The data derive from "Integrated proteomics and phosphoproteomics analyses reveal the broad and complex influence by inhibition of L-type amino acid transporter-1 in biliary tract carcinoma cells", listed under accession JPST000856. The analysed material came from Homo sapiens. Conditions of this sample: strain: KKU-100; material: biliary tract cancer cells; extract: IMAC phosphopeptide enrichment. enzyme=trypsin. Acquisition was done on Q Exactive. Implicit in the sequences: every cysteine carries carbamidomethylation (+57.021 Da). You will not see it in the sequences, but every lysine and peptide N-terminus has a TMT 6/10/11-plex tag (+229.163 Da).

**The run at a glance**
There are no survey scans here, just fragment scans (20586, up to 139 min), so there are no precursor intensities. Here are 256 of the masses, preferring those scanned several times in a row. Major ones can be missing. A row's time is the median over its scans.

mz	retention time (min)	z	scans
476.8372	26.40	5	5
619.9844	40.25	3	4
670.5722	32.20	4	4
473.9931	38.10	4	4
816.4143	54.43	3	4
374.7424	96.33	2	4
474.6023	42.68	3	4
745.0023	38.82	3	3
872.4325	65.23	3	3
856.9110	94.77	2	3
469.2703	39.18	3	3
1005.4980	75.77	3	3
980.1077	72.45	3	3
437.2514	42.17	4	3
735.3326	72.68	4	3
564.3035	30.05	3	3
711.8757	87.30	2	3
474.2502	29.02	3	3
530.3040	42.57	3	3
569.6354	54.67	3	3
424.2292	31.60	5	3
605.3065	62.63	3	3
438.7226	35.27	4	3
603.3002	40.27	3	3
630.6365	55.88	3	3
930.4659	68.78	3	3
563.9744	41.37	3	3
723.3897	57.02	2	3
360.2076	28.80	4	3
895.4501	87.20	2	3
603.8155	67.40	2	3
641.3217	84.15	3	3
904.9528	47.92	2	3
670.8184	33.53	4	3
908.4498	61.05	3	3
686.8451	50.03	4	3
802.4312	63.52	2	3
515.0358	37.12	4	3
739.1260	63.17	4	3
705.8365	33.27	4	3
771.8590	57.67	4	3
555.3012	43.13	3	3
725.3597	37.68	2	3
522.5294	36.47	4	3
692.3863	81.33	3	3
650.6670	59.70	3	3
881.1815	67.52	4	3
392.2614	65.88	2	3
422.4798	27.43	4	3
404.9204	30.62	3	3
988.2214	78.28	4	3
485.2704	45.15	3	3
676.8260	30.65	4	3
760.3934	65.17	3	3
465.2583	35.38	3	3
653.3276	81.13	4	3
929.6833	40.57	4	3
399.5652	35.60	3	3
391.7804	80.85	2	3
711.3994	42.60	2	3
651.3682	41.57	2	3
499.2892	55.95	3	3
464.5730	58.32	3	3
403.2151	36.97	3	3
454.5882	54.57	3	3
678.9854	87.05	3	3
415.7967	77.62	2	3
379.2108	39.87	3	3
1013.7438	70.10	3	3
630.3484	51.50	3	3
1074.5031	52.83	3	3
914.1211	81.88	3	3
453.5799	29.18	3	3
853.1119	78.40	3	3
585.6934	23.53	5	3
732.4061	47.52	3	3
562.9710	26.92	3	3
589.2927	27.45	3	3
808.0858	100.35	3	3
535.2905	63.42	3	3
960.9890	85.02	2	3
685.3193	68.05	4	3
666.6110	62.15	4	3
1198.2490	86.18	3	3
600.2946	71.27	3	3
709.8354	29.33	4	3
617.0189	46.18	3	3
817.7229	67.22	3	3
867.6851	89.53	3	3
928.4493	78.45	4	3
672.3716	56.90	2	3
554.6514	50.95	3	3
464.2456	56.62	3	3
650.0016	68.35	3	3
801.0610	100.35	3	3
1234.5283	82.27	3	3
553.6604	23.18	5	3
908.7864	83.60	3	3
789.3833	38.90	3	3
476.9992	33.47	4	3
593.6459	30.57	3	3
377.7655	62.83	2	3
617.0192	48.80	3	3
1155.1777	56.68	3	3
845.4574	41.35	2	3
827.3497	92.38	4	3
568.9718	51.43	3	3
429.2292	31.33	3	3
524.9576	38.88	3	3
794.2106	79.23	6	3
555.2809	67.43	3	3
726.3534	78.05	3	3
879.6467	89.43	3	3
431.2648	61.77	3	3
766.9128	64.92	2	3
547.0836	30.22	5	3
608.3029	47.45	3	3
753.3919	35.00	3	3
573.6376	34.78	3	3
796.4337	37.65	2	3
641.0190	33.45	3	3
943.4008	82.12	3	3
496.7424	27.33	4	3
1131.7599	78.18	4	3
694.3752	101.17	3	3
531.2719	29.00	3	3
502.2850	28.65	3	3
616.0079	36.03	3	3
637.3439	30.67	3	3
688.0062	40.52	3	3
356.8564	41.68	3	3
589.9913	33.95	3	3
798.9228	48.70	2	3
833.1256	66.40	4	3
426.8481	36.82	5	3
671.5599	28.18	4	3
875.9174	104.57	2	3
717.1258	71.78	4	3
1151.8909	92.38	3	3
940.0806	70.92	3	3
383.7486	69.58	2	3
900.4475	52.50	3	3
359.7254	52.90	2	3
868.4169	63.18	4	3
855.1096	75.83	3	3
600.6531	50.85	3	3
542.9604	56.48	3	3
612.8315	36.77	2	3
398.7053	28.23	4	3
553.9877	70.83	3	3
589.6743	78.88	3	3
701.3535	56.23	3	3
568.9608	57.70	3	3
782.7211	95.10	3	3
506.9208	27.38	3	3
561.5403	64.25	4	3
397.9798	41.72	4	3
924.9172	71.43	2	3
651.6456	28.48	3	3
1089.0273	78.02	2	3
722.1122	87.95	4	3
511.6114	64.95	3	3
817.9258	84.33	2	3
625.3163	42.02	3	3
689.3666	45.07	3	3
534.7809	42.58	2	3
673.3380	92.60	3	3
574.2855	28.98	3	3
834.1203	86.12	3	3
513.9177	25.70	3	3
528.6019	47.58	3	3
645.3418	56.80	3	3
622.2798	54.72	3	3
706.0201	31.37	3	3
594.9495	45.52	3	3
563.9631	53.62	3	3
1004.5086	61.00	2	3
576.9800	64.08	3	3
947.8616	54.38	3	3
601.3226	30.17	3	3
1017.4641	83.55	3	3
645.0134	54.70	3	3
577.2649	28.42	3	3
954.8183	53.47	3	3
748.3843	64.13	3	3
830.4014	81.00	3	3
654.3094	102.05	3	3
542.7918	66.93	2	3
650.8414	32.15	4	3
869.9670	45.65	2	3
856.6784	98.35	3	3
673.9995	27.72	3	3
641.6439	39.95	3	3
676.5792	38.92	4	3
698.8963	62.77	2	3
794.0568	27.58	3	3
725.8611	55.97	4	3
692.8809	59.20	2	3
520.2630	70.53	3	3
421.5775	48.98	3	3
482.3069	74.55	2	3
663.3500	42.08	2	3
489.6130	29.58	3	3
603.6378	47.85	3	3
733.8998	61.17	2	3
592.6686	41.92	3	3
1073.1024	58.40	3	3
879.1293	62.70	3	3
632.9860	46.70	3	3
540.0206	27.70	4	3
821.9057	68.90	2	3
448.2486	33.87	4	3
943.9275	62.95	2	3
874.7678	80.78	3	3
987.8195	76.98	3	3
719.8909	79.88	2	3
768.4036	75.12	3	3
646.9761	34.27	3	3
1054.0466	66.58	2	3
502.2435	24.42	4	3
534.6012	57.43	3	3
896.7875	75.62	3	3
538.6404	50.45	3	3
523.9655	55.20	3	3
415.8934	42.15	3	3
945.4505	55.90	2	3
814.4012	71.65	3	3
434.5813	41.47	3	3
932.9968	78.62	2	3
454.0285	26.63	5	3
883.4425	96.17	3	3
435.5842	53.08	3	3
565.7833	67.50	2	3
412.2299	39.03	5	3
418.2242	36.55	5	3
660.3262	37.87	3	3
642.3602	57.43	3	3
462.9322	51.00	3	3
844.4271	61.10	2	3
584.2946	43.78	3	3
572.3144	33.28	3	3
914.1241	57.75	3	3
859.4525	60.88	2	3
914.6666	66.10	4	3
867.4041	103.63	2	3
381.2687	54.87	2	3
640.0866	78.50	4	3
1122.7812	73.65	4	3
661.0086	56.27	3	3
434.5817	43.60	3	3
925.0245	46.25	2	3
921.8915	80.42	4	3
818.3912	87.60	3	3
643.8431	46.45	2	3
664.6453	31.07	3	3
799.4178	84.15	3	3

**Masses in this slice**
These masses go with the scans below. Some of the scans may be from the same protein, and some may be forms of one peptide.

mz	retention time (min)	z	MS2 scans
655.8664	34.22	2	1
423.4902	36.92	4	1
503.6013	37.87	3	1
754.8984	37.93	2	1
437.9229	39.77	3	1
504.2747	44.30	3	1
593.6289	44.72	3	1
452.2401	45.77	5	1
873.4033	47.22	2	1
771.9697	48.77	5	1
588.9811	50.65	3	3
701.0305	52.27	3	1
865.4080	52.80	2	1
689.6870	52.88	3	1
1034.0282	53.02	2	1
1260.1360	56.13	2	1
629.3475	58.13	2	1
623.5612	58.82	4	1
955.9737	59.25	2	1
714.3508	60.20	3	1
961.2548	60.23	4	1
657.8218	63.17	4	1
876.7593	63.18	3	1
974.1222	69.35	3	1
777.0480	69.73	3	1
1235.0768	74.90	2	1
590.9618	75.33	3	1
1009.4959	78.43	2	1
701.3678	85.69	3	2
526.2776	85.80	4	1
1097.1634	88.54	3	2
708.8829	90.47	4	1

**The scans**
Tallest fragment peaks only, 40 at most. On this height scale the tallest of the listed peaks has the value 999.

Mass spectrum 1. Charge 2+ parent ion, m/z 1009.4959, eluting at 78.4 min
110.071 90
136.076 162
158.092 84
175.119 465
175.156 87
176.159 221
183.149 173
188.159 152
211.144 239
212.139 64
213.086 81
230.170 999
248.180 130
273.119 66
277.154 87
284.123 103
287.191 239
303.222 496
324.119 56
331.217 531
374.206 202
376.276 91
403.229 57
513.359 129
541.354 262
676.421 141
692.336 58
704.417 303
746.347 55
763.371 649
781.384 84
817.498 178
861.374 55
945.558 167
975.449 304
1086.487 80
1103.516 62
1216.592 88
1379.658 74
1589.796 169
Peptide call: TPLYLQPDAYGS[Phospho]LDR
How sure: 99%
Close rivals: none found
Interpreted peaks:
ion	m/z
imm(Y)	136.076
y1-NH3	158.092
y1	175.119
PL-CO internal	183.149
PL internal	211.144
PD internal	213.086
whole tag	230.170
y2-NH3	273.119
LY internal	277.154
PDA internal	284.123
a1	303.222
b1	331.217
PLY internal	374.206
y3	403.229
a3	513.359
b3	541.354
a4	676.421
y6-H3PO4	692.336
b4	704.417
y7-H3PO4	763.371
b5	817.498
b6	945.558
y9-H3PO4	975.449
y10-H3PO4	1103.516
y11-H3PO4	1216.592
y12-H3PO4	1379.658
y14-H3PO4	1589.796

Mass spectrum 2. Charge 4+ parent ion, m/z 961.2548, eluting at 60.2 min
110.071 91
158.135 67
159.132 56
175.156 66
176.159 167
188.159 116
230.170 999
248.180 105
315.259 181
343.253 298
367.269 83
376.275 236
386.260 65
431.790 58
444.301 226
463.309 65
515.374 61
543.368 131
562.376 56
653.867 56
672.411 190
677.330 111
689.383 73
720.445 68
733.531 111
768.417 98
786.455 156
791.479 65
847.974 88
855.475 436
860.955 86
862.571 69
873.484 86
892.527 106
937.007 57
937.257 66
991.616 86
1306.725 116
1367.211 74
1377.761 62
Peptide call: LTVENS[Phospho]PKQEAGISEGQGTAGEEEEKK
How sure: 75%
Close rivals: LTVENSPKQEAGIS[Phospho]EGQGTAGEEEEKK (20%)
Interpreted peaks under the best match:
ion	m/z
whole tag	230.170
a1	315.259
b1	343.253
y2++	367.269
y1	376.275
y3++	431.790
b2	444.301
a3	515.374
b3	543.368
y7++	653.867
b4	672.411
y8++	689.383
y2	733.531
b9++	768.417
b5	786.455
b12-H3PO4++	847.974
b6-H3PO4	855.475
y12++	860.955
y3	862.571
y4	991.616
y7	1306.725
y8	1377.761

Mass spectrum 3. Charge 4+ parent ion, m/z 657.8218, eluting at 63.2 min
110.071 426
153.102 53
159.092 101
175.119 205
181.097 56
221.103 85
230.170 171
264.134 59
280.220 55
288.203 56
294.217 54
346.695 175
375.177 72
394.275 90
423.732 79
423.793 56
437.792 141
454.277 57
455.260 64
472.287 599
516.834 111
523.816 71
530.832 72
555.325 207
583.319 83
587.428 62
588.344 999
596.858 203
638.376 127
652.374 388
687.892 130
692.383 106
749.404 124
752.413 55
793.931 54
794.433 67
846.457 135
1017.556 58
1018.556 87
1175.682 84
Peptide call: KLSSWDQAET[Phospho]PGHT[Phospho]PSLR
How sure: 99%
Close rivals: none found
Interpreted peaks:
ion	m/z
imm(H)	110.071
imm(W)	159.092
y1	175.119
whole tag	230.170
y2	288.203
b1++	294.217
y6-H3PO4++	346.695
b3++	394.275
y8-H3PO4++	423.732
b4++	437.792
y4-H2O	454.277
y4-NH3	455.260
y4	472.287
b5++	530.832
y5-H3PO4	555.325
b1	587.428
b6++	588.344
b7++	652.374
b8++	687.892
y6-H3PO4	692.383
y7-H3PO4	749.404
b9++	752.413
b10-H3PO4++	793.931
b10-H3PO4++ isotope	794.433
y8-H3PO4	846.457
b6	1175.682

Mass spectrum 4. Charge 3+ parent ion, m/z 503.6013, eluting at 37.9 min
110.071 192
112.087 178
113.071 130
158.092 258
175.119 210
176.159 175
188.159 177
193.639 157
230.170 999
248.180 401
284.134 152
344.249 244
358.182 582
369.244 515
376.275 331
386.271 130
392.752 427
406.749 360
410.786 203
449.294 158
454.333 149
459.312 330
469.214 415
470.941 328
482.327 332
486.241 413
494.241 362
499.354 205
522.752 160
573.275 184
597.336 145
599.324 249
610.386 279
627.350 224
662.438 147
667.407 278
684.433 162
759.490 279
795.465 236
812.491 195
Peptide call: RLQGQLQGGS[Phospho]R
How sure: 99%
Close rivals: none found
Interpreted peaks:
ion	m/z
imm(R-NH3)	112.087
y1-NH3	158.092
y1	175.119
b1++	193.639
whole tag	230.170
y4-H3PO4	358.182
b1	386.271
b5++	406.749
p-H3PO4+++	470.941
b2-NH3	482.327
y5-H3PO4	486.241
b2	499.354
y6-H3PO4	599.324
b3-NH3	610.386
b4-NH3	667.407
b4	684.433
b5-NH3	795.465
b5	812.491

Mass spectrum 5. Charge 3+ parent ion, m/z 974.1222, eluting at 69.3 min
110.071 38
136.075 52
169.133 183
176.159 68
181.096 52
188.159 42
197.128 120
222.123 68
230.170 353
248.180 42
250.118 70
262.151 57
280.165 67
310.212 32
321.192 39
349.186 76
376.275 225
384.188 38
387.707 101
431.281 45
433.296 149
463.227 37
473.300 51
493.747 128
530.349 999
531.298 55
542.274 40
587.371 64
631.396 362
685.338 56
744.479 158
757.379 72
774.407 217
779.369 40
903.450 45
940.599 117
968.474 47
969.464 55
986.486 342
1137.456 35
Peptide call: SRWDET[Phospho]PASQMGGST[Phospho]PVLTPGK
How sure: 75%
Close rivals: SRWDET[Phospho]PASQMGGS[Phospho]TPVLTPGK (15%)
Interpreted peaks under the best match:
ion	m/z
PV-CO internal	169.133
PV internal	197.128
whole tag	230.170
PVL internal	310.212
b3-H2O++	321.192
y1	376.275
PASQ internal	384.188
b4++	387.707
y2	433.296
b2	473.300
b6-H3PO4++	493.747
y3	530.349
b7-H3PO4++	542.274
y4	631.396
b10-H3PO4++	685.338
y5	744.479
b4-NH3	757.379
b4	774.407
b12-H3PO4++	779.369
b5	903.450
y7	940.599
b6-H3PO4	986.486

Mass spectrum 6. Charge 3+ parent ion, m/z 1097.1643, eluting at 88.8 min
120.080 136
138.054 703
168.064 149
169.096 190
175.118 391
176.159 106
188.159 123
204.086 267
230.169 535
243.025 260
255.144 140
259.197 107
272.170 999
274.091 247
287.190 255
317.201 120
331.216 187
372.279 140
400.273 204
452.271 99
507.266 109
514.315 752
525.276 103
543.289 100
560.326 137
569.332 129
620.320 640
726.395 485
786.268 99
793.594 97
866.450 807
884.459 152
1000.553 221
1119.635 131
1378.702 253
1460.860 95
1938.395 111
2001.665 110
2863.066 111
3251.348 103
Peptide call: GLNPDGTPALS[Phospho]T[Phospho]LGGFS[Phospho]PASKPSS[Phospho]PR
How sure: 20%
Close rivals: GLNPDGTPALS[Phospho]T[Phospho]LGGFS[Phospho]PAS[Phospho]KPSSPR (20%); GLNPDGT[Phospho]PALS[Phospho]TLGGFS[Phospho]PASKPSS[Phospho]PR (10%); GLNPDGT[Phospho]PALS[Phospho]TLGGFS[Phospho]PAS[Phospho]KPSSPR (10%)
Interpreted peaks under the best match:
ion	m/z
imm(F)	120.080
PA internal	169.096
y1	175.118
whole tag	230.169
y2-NH3	255.144
a1	259.197
y2	272.170
b1	287.190
a2	372.279
b2	400.273
b3	514.315
y5-H3PO4	525.276
y9-H3PO4++	569.332
b5	726.395
b7-H2O	866.450
b7	884.459

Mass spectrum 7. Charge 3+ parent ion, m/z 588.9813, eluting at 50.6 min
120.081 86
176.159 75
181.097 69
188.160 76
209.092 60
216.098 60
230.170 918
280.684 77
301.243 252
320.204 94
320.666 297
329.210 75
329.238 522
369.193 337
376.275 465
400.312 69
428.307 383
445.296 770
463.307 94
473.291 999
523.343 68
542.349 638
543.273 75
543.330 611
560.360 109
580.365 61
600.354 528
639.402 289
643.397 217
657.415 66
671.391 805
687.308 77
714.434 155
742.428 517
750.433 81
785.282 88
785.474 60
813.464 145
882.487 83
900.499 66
Peptide call: VVN[Deamidated]GAAAS[Phospho]QPPSK
How sure: 80%
Close rivals: none found
Interpreted peaks:
ion	m/z
whole tag	230.170
y3++	280.684
a1	301.243
y4-H2O++	320.204
y4++	329.210
b1	329.238
y1	376.275
a2	400.312
b2	428.307
y2-H2O	445.296
y2	463.307
y3-H2O	542.349
b3	543.330
y3	560.360
b4	600.354
y4-H2O	639.402
a5	643.397
y4	657.415
b5	671.391
a6	714.434
b6	742.428
y5	785.474
b7	813.464
b8-H3PO4	882.487

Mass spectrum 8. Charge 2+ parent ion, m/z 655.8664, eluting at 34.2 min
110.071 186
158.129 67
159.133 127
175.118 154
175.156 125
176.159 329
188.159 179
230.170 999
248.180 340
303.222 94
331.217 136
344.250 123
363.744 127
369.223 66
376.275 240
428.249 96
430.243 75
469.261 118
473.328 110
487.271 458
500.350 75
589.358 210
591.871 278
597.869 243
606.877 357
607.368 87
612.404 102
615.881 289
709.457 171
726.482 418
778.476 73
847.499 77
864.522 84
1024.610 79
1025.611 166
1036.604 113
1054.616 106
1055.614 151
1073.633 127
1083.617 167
Peptide call: TSS[Phospho]PPRK
How sure: 50%
Close rivals: none found
Interpreted peaks:
ion	m/z
whole tag	230.170
a1	303.222
b1	331.217
y4++	363.744
y1	376.275
b3-H3PO4	487.271
p-H3PO4++	606.877
y3-NH3	612.404
y4-NH3	709.457
y4	726.482

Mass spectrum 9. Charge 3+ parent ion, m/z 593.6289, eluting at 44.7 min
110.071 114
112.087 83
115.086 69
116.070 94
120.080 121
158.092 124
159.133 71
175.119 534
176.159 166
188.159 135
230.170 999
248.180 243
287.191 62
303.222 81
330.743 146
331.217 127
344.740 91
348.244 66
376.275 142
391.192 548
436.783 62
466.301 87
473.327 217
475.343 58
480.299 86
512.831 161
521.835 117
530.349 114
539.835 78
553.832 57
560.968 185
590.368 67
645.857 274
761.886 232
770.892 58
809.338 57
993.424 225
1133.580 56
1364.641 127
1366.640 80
Peptide call: TKPSSFS[Phospho]DSER
How sure: 98%
Close rivals: none found
Interpreted peaks:
ion	m/z
imm(R-NH3)	112.087
imm(F)	120.080
y1-NH3	158.092
y1	175.119
whole tag	230.170
a1	303.222
b1	331.217
b2++	344.740
y3	391.192
b4++	436.783
b5++	480.299
b6++	553.832
p-H3PO4+++	560.968
b8-H3PO4++	645.857
y7-H3PO4	809.338
y9-H3PO4	993.424

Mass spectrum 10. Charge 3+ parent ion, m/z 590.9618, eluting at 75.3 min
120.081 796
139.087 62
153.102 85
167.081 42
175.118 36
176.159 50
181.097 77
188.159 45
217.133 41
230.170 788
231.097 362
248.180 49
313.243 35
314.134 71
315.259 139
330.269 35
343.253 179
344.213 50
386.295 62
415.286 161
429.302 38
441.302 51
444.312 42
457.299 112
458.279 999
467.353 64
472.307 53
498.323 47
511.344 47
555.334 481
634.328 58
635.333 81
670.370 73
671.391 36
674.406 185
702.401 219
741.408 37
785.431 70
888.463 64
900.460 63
Peptide call: LDPFADGGKT[Phospho]PD
How sure: 99%
Close rivals: none found
Interpreted peaks:
ion	m/z
imm(F)	120.081
whole tag	230.170
y2	231.097
y3-H3PO4	314.134
a1	315.259
b1	343.253
GK internal	415.286
b2	458.279
GGK internal	472.307
b3	555.334
y4-H3PO4	671.391
a4	674.406
b4	702.401
y6-H3PO4	785.431
b6	888.463
y7-H3PO4	900.460

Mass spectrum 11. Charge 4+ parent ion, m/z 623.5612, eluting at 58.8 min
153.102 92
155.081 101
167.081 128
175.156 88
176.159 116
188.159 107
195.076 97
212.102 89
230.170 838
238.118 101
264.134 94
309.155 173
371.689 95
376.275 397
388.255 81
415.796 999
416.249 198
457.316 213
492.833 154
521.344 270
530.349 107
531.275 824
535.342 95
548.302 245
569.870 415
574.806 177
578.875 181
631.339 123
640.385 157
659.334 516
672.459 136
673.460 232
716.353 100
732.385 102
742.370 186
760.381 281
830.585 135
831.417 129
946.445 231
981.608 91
Peptide call: WDQTADQT[Phospho]PGAT[Phospho]PKK
How sure: 99%
Close rivals: none found
Interpreted peaks:
ion	m/z
PG internal	155.081
whole tag	230.170
y1	376.275
a1	388.255
y3++	415.796
b1	416.249
y4-H3PO4++	457.316
y5-H3PO4++	492.833
y6-H3PO4++	521.344
b2	531.275
y7-H3PO4++	569.870
a3	631.339
b3	659.334
a4	732.385
b4-H2O	742.370
b4	760.381
y3	830.585
b5	831.417
b6	946.445

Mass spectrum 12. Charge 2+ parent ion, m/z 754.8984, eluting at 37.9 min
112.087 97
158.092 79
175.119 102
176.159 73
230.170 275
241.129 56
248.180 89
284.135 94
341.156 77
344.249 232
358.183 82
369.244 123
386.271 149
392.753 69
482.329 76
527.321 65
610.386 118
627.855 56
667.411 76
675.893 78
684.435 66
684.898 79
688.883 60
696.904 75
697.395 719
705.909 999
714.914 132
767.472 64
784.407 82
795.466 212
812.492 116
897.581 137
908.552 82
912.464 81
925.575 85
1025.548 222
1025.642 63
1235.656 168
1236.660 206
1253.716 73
The same neutral mass as scan 4, in a different charge state and at about the same time. Recurring here: scan 4's b1, b4, b5 and y1.
Peptide call: RLQGQLQGGS[Phospho]R
How sure: 99%
Close rivals: none found
Interpreted peaks:
ion	m/z
imm(R-NH3)	112.087
y1-NH3	158.092
y1	175.119
whole tag	230.170
y4-H3PO4	358.183
b1	386.271
b2-NH3	482.329
b7++	527.321
b3-NH3	610.386
b4-NH3	667.411
b4	684.435
p-H3PO4++	705.909
y8-H3PO4	784.407
b5-NH3	795.466
b5	812.492
a6	897.581
b6-NH3	908.552
y9-H3PO4	912.464
b6	925.575
y10-H3PO4	1025.548

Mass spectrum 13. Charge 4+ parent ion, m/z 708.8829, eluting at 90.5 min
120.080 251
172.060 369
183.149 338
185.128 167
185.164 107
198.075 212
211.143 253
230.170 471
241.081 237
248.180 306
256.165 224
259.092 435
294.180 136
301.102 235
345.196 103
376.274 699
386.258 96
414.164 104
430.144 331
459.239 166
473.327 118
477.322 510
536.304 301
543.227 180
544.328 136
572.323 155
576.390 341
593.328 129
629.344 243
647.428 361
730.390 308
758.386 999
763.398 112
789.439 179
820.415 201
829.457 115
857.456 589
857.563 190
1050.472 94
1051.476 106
Peptide call: DNLGEVPLT[Phospho]PTEEASLPLAVTK
How sure: 75%
Close rivals: DNLGEVPLTPTEEAS[Phospho]LPLAVTK (15%); DNLGEVPLTPT[Phospho]EEASLPLAVTK (10%)
Interpreted peaks under the best match:
ion	m/z
PL-CO internal	183.149
LA internal	185.128
PL internal	211.143
whole tag	230.170
EE-H2O internal	241.081
EE internal	259.092
b1	345.196
y1	376.274
b2	459.239
y2	477.322
a3	544.328
b3	572.323
y3	576.390
b4	629.344
y4	647.428
a5	730.390
b5	758.386
a6	829.457
b6	857.456
y6	857.563

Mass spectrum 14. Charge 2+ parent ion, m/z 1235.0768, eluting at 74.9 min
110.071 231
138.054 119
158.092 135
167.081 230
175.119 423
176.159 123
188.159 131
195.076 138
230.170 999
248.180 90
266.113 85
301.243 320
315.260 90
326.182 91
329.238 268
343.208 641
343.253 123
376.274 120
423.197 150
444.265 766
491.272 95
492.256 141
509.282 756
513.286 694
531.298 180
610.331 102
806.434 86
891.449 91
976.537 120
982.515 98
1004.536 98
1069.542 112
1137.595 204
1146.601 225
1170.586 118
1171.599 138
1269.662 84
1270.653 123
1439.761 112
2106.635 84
Peptide call: VDS[Phospho]PSHGLVTSSLCIPS[Phospho]PAR
How sure: 55%
Close rivals: VDSPS[Phospho]HGLVTSSLCIPS[Phospho]PAR (45%)
Interpreted peaks under the best match:
ion	m/z
imm(H)	110.071
y1-NH3	158.092
y1	175.119
whole tag	230.170
a1	301.243
y3-NH3	326.182
b1	329.238
y3	343.208
b2	444.265
PSHGL internal	492.256
y5-H3PO4	509.282
b3-H3PO4	513.286
b4-H3PO4	610.331
b7-H3PO4	891.449
y9-H3PO4	982.515
b8-H3PO4	1004.536
y10-H3PO4	1069.542
y11-H3PO4	1170.586
y11-H3PO4 isotope	1171.599
y12-H3PO4	1269.662
y14-H3PO4	1439.761

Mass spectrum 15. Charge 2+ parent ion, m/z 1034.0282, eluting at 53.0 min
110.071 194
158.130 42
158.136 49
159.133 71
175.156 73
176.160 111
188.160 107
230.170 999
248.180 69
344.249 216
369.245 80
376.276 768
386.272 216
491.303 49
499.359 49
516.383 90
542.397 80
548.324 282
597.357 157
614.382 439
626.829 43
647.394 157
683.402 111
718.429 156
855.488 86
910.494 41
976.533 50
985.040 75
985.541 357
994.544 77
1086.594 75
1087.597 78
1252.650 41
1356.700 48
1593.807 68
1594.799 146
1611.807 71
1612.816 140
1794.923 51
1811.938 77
Peptide call: RLDS[Phospho]SACLHAVGDK
How sure: 50%
Close rivals: RLDSS[Phospho]ACLHAVGDK (50%)
Interpreted peaks under the best match:
ion	m/z
imm(H)	110.071
whole tag	230.170
y1	376.276
b1	386.272
y2	491.303
b2	499.359
y3	548.324
b3-NH3	597.357
b3	614.382
y4	647.394
b4-H3PO4	683.402
y5	718.429
y6	855.488
p-H3PO4++	985.040
b13-H3PO4	1593.807

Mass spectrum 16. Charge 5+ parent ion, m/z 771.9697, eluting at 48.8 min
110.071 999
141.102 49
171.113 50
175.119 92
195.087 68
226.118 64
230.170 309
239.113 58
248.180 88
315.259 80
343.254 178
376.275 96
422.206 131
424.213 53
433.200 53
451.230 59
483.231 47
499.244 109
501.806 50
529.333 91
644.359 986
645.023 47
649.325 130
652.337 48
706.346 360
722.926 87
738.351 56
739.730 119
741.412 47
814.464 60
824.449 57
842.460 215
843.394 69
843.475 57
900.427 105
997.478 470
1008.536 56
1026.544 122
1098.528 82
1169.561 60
Peptide call: IWDPTPSHT[Phospho]PAGAATPGRGDTPGHATPGHGGATSSAR
How sure: 40%
Close rivals: IWDPTPSHTPAGAAT[Phospho]PGRGDTPGHATPGHGGATSSAR (25%); IWDPTPSHTPAGAATPGRGDT[Phospho]PGHATPGHGGATSSAR (20%)
Interpreted peaks under the best match:
ion	m/z
imm(H)	110.071
y1	175.119
GH internal	195.087
PAG internal	226.118
whole tag	230.170
a1	315.259
b1	343.254
y9++	422.206
PGRGD internal	483.231
y11++	499.244
b2	529.333
b3	644.359
y7	649.325
y8	706.346
b4	741.412
a5	814.464
b5-H2O	824.449
b5	842.460
y10	900.427
y11	997.478
b7-H2O	1008.536
b7	1026.544
y12	1098.528
y13	1169.561

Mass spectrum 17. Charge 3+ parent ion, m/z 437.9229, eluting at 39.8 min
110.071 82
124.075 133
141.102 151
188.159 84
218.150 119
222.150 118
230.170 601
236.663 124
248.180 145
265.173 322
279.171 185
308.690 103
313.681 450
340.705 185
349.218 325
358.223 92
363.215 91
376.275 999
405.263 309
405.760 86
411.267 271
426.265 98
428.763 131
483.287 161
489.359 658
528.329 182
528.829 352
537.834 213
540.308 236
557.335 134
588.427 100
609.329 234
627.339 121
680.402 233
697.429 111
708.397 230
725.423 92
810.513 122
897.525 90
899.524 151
Peptide call: GRGGS[Phospho]VIK
How sure: 99%
Close rivals: none found
Interpreted peaks:
ion	m/z
b2++	222.150
whole tag	230.170
b4++	279.171
b5-H3PO4++	313.681
b6-H3PO4++	363.215
y1	376.275
p-H3PO4+++	405.263
b2-NH3	426.265
b3-NH3	483.287
y2	489.359
b4-NH3	540.308
b4	557.335
y3	588.427
b6-H3PO4	725.423

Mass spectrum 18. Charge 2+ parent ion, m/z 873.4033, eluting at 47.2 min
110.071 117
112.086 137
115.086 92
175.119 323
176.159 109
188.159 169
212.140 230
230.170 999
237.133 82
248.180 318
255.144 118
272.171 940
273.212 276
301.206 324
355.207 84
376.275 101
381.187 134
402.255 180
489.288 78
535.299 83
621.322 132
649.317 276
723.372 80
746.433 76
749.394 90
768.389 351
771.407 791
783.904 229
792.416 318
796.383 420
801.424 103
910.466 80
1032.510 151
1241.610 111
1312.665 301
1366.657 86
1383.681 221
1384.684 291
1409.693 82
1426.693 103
Peptide call: ATSCFPRPM[Oxidation]T[Phospho]PR
How sure: 99%
Close rivals: none found
Interpreted peaks:
ion	m/z
imm(R-NH3)	112.086
y1	175.119
whole tag	230.170
y2-NH3	255.144
y2	272.171
a1	273.212
b1	301.206
y3-H3PO4	355.207
b2	402.255
b3	489.288
a4	621.322
b4	649.317
a5	768.389
b5	796.383
b7-NH3	1032.510

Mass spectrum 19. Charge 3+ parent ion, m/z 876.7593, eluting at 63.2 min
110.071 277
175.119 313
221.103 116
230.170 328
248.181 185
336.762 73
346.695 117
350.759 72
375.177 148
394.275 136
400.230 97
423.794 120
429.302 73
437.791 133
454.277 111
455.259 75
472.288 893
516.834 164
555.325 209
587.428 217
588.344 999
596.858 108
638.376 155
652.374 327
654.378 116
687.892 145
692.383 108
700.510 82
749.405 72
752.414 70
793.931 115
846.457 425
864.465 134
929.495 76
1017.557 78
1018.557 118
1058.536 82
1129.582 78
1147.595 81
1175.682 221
Same neutral mass as scan 3, in a different charge state and at about the same time. The peaks in common include scan 3's b4++, b6, b6++, b7++, b8++, b9++, y1 and y4.
Peptide call: KLSSWDQAET[Phospho]PGHT[Phospho]PSLR
How sure: 99%
Close rivals: none found
Interpreted peaks:
ion	m/z
imm(H)	110.071
y1	175.119
whole tag	230.170
y6-H3PO4++	346.695
b2++	350.759
b3++	394.275
b4++	437.791
y4-H2O	454.277
y4-NH3	455.259
y4	472.288
y5-H3PO4	555.325
b1	587.428
b6++	588.344
b7++	652.374
b8++	687.892
y6-H3PO4	692.383
b2	700.510
y7-H3PO4	749.405
b9++	752.414
b10-H3PO4++	793.931
y8-H3PO4	846.457
b6	1175.682

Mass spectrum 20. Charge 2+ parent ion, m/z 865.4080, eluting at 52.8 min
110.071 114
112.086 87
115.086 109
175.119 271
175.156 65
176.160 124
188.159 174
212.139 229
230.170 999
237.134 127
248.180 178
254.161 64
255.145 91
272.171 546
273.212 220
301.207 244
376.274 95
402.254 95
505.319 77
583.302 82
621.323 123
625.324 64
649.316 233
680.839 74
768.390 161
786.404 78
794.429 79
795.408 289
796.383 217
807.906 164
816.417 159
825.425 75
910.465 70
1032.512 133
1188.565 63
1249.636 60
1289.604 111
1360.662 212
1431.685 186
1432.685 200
Compared with scan 18, this peptide measures about 15.99 Da lighter. Shared peaks include that scan's b1, b2, b4, b5, y1 and y2.
Peptide call: ATSCFPRPMT[Phospho]PR
How sure: 99%
Close rivals: none found
Interpreted peaks:
ion	m/z
imm(R-NH3)	112.086
y1	175.119
whole tag	230.170
y2-H2O	254.161
y2-NH3	255.145
y2	272.171
a1	273.212
b1	301.207
b2	402.254
y5-H3PO4	583.302
a4	621.323
b4	649.316
b10-H3PO4++	680.839
a5	768.390
b5	796.383
p-H3PO4++	816.417
b7-NH3	1032.512
b10-H3PO4	1360.662

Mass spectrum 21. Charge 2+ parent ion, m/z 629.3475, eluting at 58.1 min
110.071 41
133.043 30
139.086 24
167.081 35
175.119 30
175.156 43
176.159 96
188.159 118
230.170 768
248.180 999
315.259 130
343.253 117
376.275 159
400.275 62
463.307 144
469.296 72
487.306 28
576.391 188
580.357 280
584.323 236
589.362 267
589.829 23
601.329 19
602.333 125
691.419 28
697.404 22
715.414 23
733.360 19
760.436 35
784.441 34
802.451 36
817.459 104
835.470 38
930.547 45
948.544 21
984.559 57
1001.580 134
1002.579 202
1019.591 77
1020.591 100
Peptide call: LGS[Phospho]DISK
How sure: 99%
Close rivals: none found
Interpreted peaks:
ion	m/z
whole tag	230.170
a1	315.259
b1	343.253
y1	376.275
b2	400.275
y2	463.307
b3-H3PO4	469.296
y3	576.391
p-H3PO4++	580.357
b4-H3PO4	584.323
y4	691.419
b5-H3PO4	697.404
y5-H3PO4	760.436
b6-H3PO4	784.441
y6-H3PO4	817.459

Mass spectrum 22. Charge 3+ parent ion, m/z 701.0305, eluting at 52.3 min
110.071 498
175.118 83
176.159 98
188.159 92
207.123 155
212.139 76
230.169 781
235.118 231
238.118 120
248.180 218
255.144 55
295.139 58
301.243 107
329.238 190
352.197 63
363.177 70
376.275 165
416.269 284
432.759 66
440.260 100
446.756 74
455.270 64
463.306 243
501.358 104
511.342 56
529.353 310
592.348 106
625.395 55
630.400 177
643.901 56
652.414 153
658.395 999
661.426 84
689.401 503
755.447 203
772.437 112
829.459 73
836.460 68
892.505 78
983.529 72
Peptide call: VSLEPHQGPGT[Phospho]PESK
How sure: 99%
Close rivals: none found
Interpreted peaks:
ion	m/z
imm(H)	110.071
PH-CO internal	207.123
whole tag	230.169
PH internal	235.118
a1	301.243
b1	329.238
PHQ internal	363.177
y1	376.275
b2	416.269
b6++	446.756
y2	463.306
a3	501.358
b3-H2O	511.342
b3	529.353
y3	592.348
a4	630.400
b4	658.395
y4	689.401
b5	755.447
y5-H3PO4	772.437
y6-H3PO4	829.459
b6	892.505
y8-H3PO4	983.529

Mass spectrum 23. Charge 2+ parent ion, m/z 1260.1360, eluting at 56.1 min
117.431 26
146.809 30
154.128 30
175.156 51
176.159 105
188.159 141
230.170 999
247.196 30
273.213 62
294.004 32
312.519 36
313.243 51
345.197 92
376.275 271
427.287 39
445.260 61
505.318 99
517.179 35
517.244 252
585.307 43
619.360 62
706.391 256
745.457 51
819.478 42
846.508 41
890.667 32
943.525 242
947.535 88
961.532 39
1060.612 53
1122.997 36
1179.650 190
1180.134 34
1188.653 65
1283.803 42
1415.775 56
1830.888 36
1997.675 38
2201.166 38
Peptide call: DGDKSPM[Oxidation]SS[Phospho]LQISNEK
How sure: 50%
Close rivals: DGDKSPM[Oxidation]S[Phospho]SLQISNEK (35%); DGDKS[Phospho]PM[Oxidation]SSLQISNEK (10%)
Interpreted peaks under the best match:
ion	m/z
whole tag	230.170
b1	345.197
y1	376.275
y2	505.318
b3	517.244
y3	619.360
y4	706.391
y5	819.478
b5-H2O	943.525
y6	947.535
b5	961.532
y7	1060.612

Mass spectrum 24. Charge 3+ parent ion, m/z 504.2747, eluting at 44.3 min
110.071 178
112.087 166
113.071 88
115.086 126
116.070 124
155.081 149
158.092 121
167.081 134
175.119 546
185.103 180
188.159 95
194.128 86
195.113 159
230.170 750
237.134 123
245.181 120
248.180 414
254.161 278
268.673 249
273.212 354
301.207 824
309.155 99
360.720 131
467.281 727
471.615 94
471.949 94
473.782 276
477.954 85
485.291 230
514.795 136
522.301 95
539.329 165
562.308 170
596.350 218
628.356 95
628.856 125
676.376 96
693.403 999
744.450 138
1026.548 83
Peptide call: APS[Phospho]PRPGPGPLR
How sure: 99%
Close rivals: none found
Interpreted peaks:
ion	m/z
imm(R-NH3)	112.087
PG internal	155.081
y1-NH3	158.092
y1	175.119
whole tag	230.170
PR internal	254.161
a1	273.212
b1	301.207
PGPG internal	309.155
b5-H3PO4++	360.720
b3-H3PO4	467.281
p-H3PO4+++	471.615
p-H3PO4+++ isotope	471.949
y9++	473.782
b9-H3PO4++	514.795
y5-NH3	522.301
y5	539.329
PRPGPG internal	562.308
y6	596.350
y7-NH3	676.376
y7	693.403

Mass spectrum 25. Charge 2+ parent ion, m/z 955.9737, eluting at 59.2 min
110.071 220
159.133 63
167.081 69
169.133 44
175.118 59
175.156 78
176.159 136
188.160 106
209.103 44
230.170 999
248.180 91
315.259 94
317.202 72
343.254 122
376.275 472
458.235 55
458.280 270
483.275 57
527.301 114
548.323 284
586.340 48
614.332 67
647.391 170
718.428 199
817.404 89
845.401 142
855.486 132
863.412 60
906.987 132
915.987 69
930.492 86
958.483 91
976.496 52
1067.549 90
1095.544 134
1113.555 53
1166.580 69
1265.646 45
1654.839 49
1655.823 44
Peptide call: LDS[Phospho]SACLHAVGDK
How sure: 80%
Close rivals: LDSS[Phospho]ACLHAVGDK (15%)
Interpreted peaks under the best match:
ion	m/z
imm(H)	110.071
HA internal	209.103
whole tag	230.170
a1	315.259
b1	343.254
y1	376.275
b2	458.280
b3-H3PO4	527.301
y3	548.323
b4-H3PO4	614.332
y4	647.391
y5	718.428
b6-H3PO4	845.401
y6	855.486
p-H3PO4++	906.987
b7-H3PO4	958.483
b8-H3PO4	1095.544
b9-H3PO4	1166.580
b10-H3PO4	1265.646

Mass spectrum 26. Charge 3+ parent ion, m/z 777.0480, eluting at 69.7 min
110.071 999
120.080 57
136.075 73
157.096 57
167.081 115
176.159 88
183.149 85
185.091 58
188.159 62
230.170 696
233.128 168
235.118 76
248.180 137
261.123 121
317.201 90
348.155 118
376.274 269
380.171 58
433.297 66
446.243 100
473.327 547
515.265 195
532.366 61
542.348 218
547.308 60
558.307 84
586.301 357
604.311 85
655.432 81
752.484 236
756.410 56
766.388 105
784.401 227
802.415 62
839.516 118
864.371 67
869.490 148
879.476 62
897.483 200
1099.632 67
Peptide call: SES[Phospho]APTLHPYSPLS[Phospho]PK
How sure: 60%
Close rivals: SESAPT[Phospho]LHPYSPLS[Phospho]PK (35%)
Interpreted peaks under the best match:
ion	m/z
imm(H)	110.071
imm(Y)	136.075
SP-CO internal	157.096
SP-H2O internal	167.081
SP internal	185.091
whole tag	230.170
PY-CO internal	233.128
HP internal	235.118
PY internal	261.123
b1	317.201
PYS internal	348.155
y1	376.274
b2	446.243
y2	473.327
b3-H3PO4	515.265
y3-H3PO4	542.348
b4-H3PO4	586.301
y4-H3PO4	655.432
y5-H3PO4	752.484
y11-NH3++	766.388
b6-H3PO4	784.401
y6-H3PO4	839.516
b6-H2O	864.371
b7-H3PO4	897.483
y8-H3PO4	1099.632

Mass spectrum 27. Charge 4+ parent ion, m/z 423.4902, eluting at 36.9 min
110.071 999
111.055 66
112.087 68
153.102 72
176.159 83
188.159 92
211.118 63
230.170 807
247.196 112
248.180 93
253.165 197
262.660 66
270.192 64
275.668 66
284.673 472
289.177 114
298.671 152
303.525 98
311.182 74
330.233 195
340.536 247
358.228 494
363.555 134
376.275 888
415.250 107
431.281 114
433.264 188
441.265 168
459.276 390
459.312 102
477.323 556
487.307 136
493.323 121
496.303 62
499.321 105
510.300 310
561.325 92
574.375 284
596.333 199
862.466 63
Peptide call: QTHLRAT[Phospho]PTK
How sure: 99%
Close rivals: none found
Interpreted peaks:
ion	m/z
imm(H)	110.071
imm(R-NH3)	112.087
whole tag	230.170
LR internal	270.192
b5+++	289.177
b3++	298.671
a1	330.233
b1	358.228
y1	376.275
a2	431.281
b5++	433.264
b2-H2O	441.265
b2	459.276
y2-H2O	459.312
y2	477.323
y7-H3PO4++	499.321
b7-H3PO4++	510.300
y3	574.375
b3	596.333

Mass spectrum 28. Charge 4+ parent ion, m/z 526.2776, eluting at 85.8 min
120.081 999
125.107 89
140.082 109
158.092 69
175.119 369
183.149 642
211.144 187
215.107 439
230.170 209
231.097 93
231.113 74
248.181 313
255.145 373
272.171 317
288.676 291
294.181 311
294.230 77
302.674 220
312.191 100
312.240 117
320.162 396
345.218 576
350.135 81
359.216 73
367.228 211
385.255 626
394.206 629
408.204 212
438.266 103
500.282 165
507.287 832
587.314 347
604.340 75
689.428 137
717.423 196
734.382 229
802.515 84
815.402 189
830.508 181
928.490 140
Peptide call: HAS[Phospho]PILPITEFSDIPR
How sure: 99%
Close rivals: none found
Interpreted peaks:
ion	m/z
imm(F)	120.081
y1-NH3	158.092
y1	175.119
PI-CO internal	183.149
PI internal	211.144
whole tag	230.170
TE internal	231.097
y2-NH3	255.145
y2	272.171
PIT-H2O internal	294.181
b4-H3PO4++	302.674
PIT internal	312.191
FSD internal	350.135
b5-H3PO4++	359.216
b1	367.228
y3	385.255
b5++	408.204
b2	438.266
y4	500.282
b3-H3PO4	507.287
y5	587.314
b4-H3PO4	604.340
b5-H3PO4	717.423
y6	734.382
b5	815.402
b6-H3PO4	830.508
b6	928.490

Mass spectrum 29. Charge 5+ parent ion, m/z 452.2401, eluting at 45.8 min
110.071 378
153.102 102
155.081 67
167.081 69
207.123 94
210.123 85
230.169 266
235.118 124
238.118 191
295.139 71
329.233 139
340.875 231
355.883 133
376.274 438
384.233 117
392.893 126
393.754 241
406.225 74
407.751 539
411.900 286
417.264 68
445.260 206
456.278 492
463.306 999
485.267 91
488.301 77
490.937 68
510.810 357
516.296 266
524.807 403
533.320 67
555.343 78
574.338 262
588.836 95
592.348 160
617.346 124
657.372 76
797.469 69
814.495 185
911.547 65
Compared with scan 22, this peptide measures about 156.09 Da heavier. Recurring here: that scan's y1, y2 and y3. Shifted by that mass, divided by the ion's charge: scan 22's b4 to 814.495 (b5 here), b5 to 911.547 (b6 here), b6++ to 524.807 (b7++ here).
Peptide call: RVSLEPHQGPGT[Phospho]PESK
How sure: 98%
Close rivals: none found
Interpreted peaks:
ion	m/z
imm(H)	110.071
GP internal	155.081
PH-CO internal	207.123
whole tag	230.169
PH internal	235.118
y1	376.274
b8+++	392.893
b5++	407.751
b9+++	411.900
b6++	456.278
y2	463.306
b7-NH3++	516.296
b7++	524.807
b3-NH3	555.343
y3-H2O	574.338
b8++	588.836
y3	592.348
b9++	617.346
b5-NH3	797.469
b5	814.495
b6	911.547

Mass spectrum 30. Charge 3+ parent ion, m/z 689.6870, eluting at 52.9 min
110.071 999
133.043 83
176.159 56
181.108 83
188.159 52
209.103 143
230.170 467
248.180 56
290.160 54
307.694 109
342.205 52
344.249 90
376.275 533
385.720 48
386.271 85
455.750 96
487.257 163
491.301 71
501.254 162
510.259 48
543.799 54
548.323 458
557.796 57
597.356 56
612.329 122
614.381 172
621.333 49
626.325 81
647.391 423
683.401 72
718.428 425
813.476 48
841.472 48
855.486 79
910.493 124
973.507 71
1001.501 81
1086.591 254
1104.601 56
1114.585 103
Peptide call: RLDS[Phospho]SACLHAVGDK
How sure: 95%
Close rivals: RLDSS[Phospho]ACLHAVGDK (5%)
Interpreted peaks under the best match:
ion	m/z
imm(H)	110.071
imm(C(cam))	133.043
HA-CO internal	181.108
HA internal	209.103
whole tag	230.170
b3++	307.694
b4-H3PO4++	342.205
y1	376.275
b5-H3PO4++	385.720
b1	386.271
y2	491.301
b7-H3PO4++	501.254
y3	548.323
b8-H3PO4++	557.796
b3-NH3	597.356
b3	614.381
b9-H3PO4++	626.325
y4	647.391
b4-H3PO4	683.401
y5	718.428
b6-H3PO4	841.472
y6	855.486
b7-H3PO4	1001.501
b8-H3PO4	1114.585

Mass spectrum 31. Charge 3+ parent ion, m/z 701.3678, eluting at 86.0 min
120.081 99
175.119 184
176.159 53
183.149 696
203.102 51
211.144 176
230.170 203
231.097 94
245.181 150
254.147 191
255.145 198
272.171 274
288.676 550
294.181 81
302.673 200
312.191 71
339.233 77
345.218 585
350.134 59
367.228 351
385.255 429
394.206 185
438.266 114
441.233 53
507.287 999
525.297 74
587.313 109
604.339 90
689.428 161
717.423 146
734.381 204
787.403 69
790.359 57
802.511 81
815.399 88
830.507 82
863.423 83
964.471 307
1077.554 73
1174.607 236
Same neutral mass as scan 28, in a different charge state and at about the same time. Shared peaks include that scan's b1, b2, b5, y1, y2, y3, y5 and y6.
Peptide call: HAS[Phospho]PILPITEFSDIPR
How sure: 99%
Close rivals: none found
Interpreted peaks:
ion	m/z
imm(F)	120.081
y1	175.119
PI-CO internal	183.149
TE-CO internal	203.102
PI internal	211.144
whole tag	230.170
TE internal	231.097
b3-H3PO4++	254.147
y2-NH3	255.145
y2	272.171
PIT-H2O internal	294.181
b4-H3PO4++	302.673
PIT internal	312.191
a1	339.233
FSD internal	350.134
b1	367.228
y3	385.255
b2	438.266
PITE internal	441.233
b3-H3PO4	507.287
y5	587.313
b4-H3PO4	604.339
b5-H3PO4	717.423
y6	734.381
a5	787.403
b5	815.399
b6-H3PO4	830.507
y7	863.423
y8	964.471
y9	1077.554
y10	1174.607

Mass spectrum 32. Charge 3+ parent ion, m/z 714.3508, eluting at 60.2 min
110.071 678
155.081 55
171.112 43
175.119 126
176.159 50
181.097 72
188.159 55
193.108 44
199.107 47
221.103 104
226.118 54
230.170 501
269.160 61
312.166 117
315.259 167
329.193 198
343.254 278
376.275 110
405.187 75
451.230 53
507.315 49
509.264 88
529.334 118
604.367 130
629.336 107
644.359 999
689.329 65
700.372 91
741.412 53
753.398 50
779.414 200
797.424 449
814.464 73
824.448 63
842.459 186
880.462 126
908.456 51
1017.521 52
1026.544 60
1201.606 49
Peptide call: IWDPTPSHT[Phospho]PAGAATPGR
How sure: 99%
Close rivals: none found
Interpreted peaks:
ion	m/z
imm(H)	110.071
PG internal	155.081
PT-CO internal	171.112
y1	175.119
PT-H2O internal	181.097
PT internal	199.107
PAG internal	226.118
whole tag	230.170
y3-NH3	312.166
a1	315.259
y3	329.193
b1	343.254
y11-H3PO4++	509.264
b2	529.334
y7	629.336
b3	644.359
y8	700.372
b4	741.412
y9-H2O	779.414
y9	797.424
a5	814.464
b5-H2O	824.448
b5	842.459
y10-H3PO4	880.462
y11-H3PO4	1017.521
b7	1026.544
y13-H3PO4	1201.606

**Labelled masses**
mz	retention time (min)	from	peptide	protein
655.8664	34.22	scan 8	TSS[Phospho]PPRK (uncertain)	SRRM1, if the peptide is right
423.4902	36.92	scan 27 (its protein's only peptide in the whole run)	QTHLRAT[Phospho]PTK	ZNF574 (rests on one peptide)
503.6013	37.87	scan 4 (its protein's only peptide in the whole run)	RLQGQLQGGS[Phospho]R	COG5 (rests on one peptide)
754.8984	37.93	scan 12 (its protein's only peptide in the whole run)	RLQGQLQGGS[Phospho]R	COG5 (rests on one peptide)
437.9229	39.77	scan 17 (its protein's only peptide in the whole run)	GRGGS[Phospho]VIK	SPRED2 (rests on one peptide)
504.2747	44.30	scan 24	APS[Phospho]PRPGPGPLR	PPP1R13L
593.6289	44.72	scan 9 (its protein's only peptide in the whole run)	TKPSSFS[Phospho]DSER	LEMD2 (rests on one peptide)
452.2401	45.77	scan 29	RVSLEPHQGPGT[Phospho]PESK	NUMA1
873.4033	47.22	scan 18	ATSCFPRPM[Oxidation]T[Phospho]PR	NUMA1
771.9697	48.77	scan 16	IWDPTPSHT[Phospho]PAGAATPGRGDTPGHATPGHGGATSSAR (site uncertain)	SF3B1
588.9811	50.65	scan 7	VVN[Deamidated]GAAAS[Phospho]QPPSK (uncertain)	SF3B1, if the peptide is right
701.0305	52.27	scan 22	VSLEPHQGPGT[Phospho]PESK	NUMA1
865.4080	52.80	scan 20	ATSCFPRPMT[Phospho]PR	NUMA1
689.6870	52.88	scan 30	RLDS[Phospho]SACLHAVGDK (site uncertain)	GFPT2
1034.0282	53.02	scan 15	RLDS[Phospho]SACLHAVGDK (site uncertain)	GFPT2
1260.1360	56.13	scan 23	DGDKSPM[Oxidation]SS[Phospho]LQISNEK (site uncertain)	DAXX
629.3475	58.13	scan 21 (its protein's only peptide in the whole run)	LGS[Phospho]DISK	MOV10 (rests on one peptide)
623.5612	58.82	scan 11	WDQTADQT[Phospho]PGAT[Phospho]PKK	SF3B1
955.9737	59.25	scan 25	LDS[Phospho]SACLHAVGDK (site uncertain)	GFPT2
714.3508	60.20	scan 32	IWDPTPSHT[Phospho]PAGAATPGR	SF3B1
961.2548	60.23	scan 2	LTVENS[Phospho]PKQEAGISEGQGTAGEEEEKK (site uncertain)	DENR
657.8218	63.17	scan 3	KLSSWDQAET[Phospho]PGHT[Phospho]PSLR	SF3B1
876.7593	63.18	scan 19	KLSSWDQAET[Phospho]PGHT[Phospho]PSLR	SF3B1
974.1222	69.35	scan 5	SRWDET[Phospho]PASQMGGST[Phospho]PVLTPGK (site uncertain)	SF3B1
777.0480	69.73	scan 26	SES[Phospho]APTLHPYSPLS[Phospho]PK (site uncertain)	PPP1R13L
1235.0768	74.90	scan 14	VDS[Phospho]PSHGLVTSSLCIPS[Phospho]PAR (site uncertain)	DAXX
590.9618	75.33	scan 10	LDPFADGGKT[Phospho]PD	SF3B1
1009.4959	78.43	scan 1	TPLYLQPDAYGS[Phospho]LDR	PPP1R13L
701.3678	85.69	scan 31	HAS[Phospho]PILPITEFSDIPR	TMPO
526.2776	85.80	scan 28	HAS[Phospho]PILPITEFSDIPR	TMPO
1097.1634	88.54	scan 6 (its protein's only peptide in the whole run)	GLNPDGTPALS[Phospho]T[Phospho]LGGFS[Phospho]PASKPSS[Phospho]PR (only a guess)	CCNL1, if the peptide is right (rests on one peptide)
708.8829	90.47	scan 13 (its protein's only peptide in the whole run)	DNLGEVPLT[Phospho]PTEEASLPLAVTK (site uncertain)	NBEAL2 (rests on one peptide)

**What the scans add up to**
- Scans 1, 24 and 26: 3 peptides of RelA-associated inhibitor (PPP1R13L, Q8WUF5). These scans cover residues 100-115, 123-137 and 156-167 of its 828 residues.
- Scans 3, 5, 10, 11, 16, 19 and 32: 6 peptides of Splicing factor 3B subunit 1 (SF3B1, O75533). These scans cover residues 133-144, 200-231, 253-289 and 336-357 of its 1304 residues. Scan 7 may belong here too.
- Scans 14 and 23: 2 peptides of Death domain-associated protein 6 (DAXX, Q9UER7). These scans cover residues 491-506 and 686-705 of its 740 residues.
- Scans 15, 25 and 30: 2 peptides of Glutamine--fructose-6-phosphate aminotransferase [isomerizing] 2 (GFPT2, O94808). These scans cover residues 241-254 of its 682 residues.
- Scans 18, 20, 22 and 29: 3 peptides of Nuclear mitotic apparatus protein 1 (NUMA1, Q14980). These scans cover residues 1989-2004 and 2006-2017 of its 2115 residues.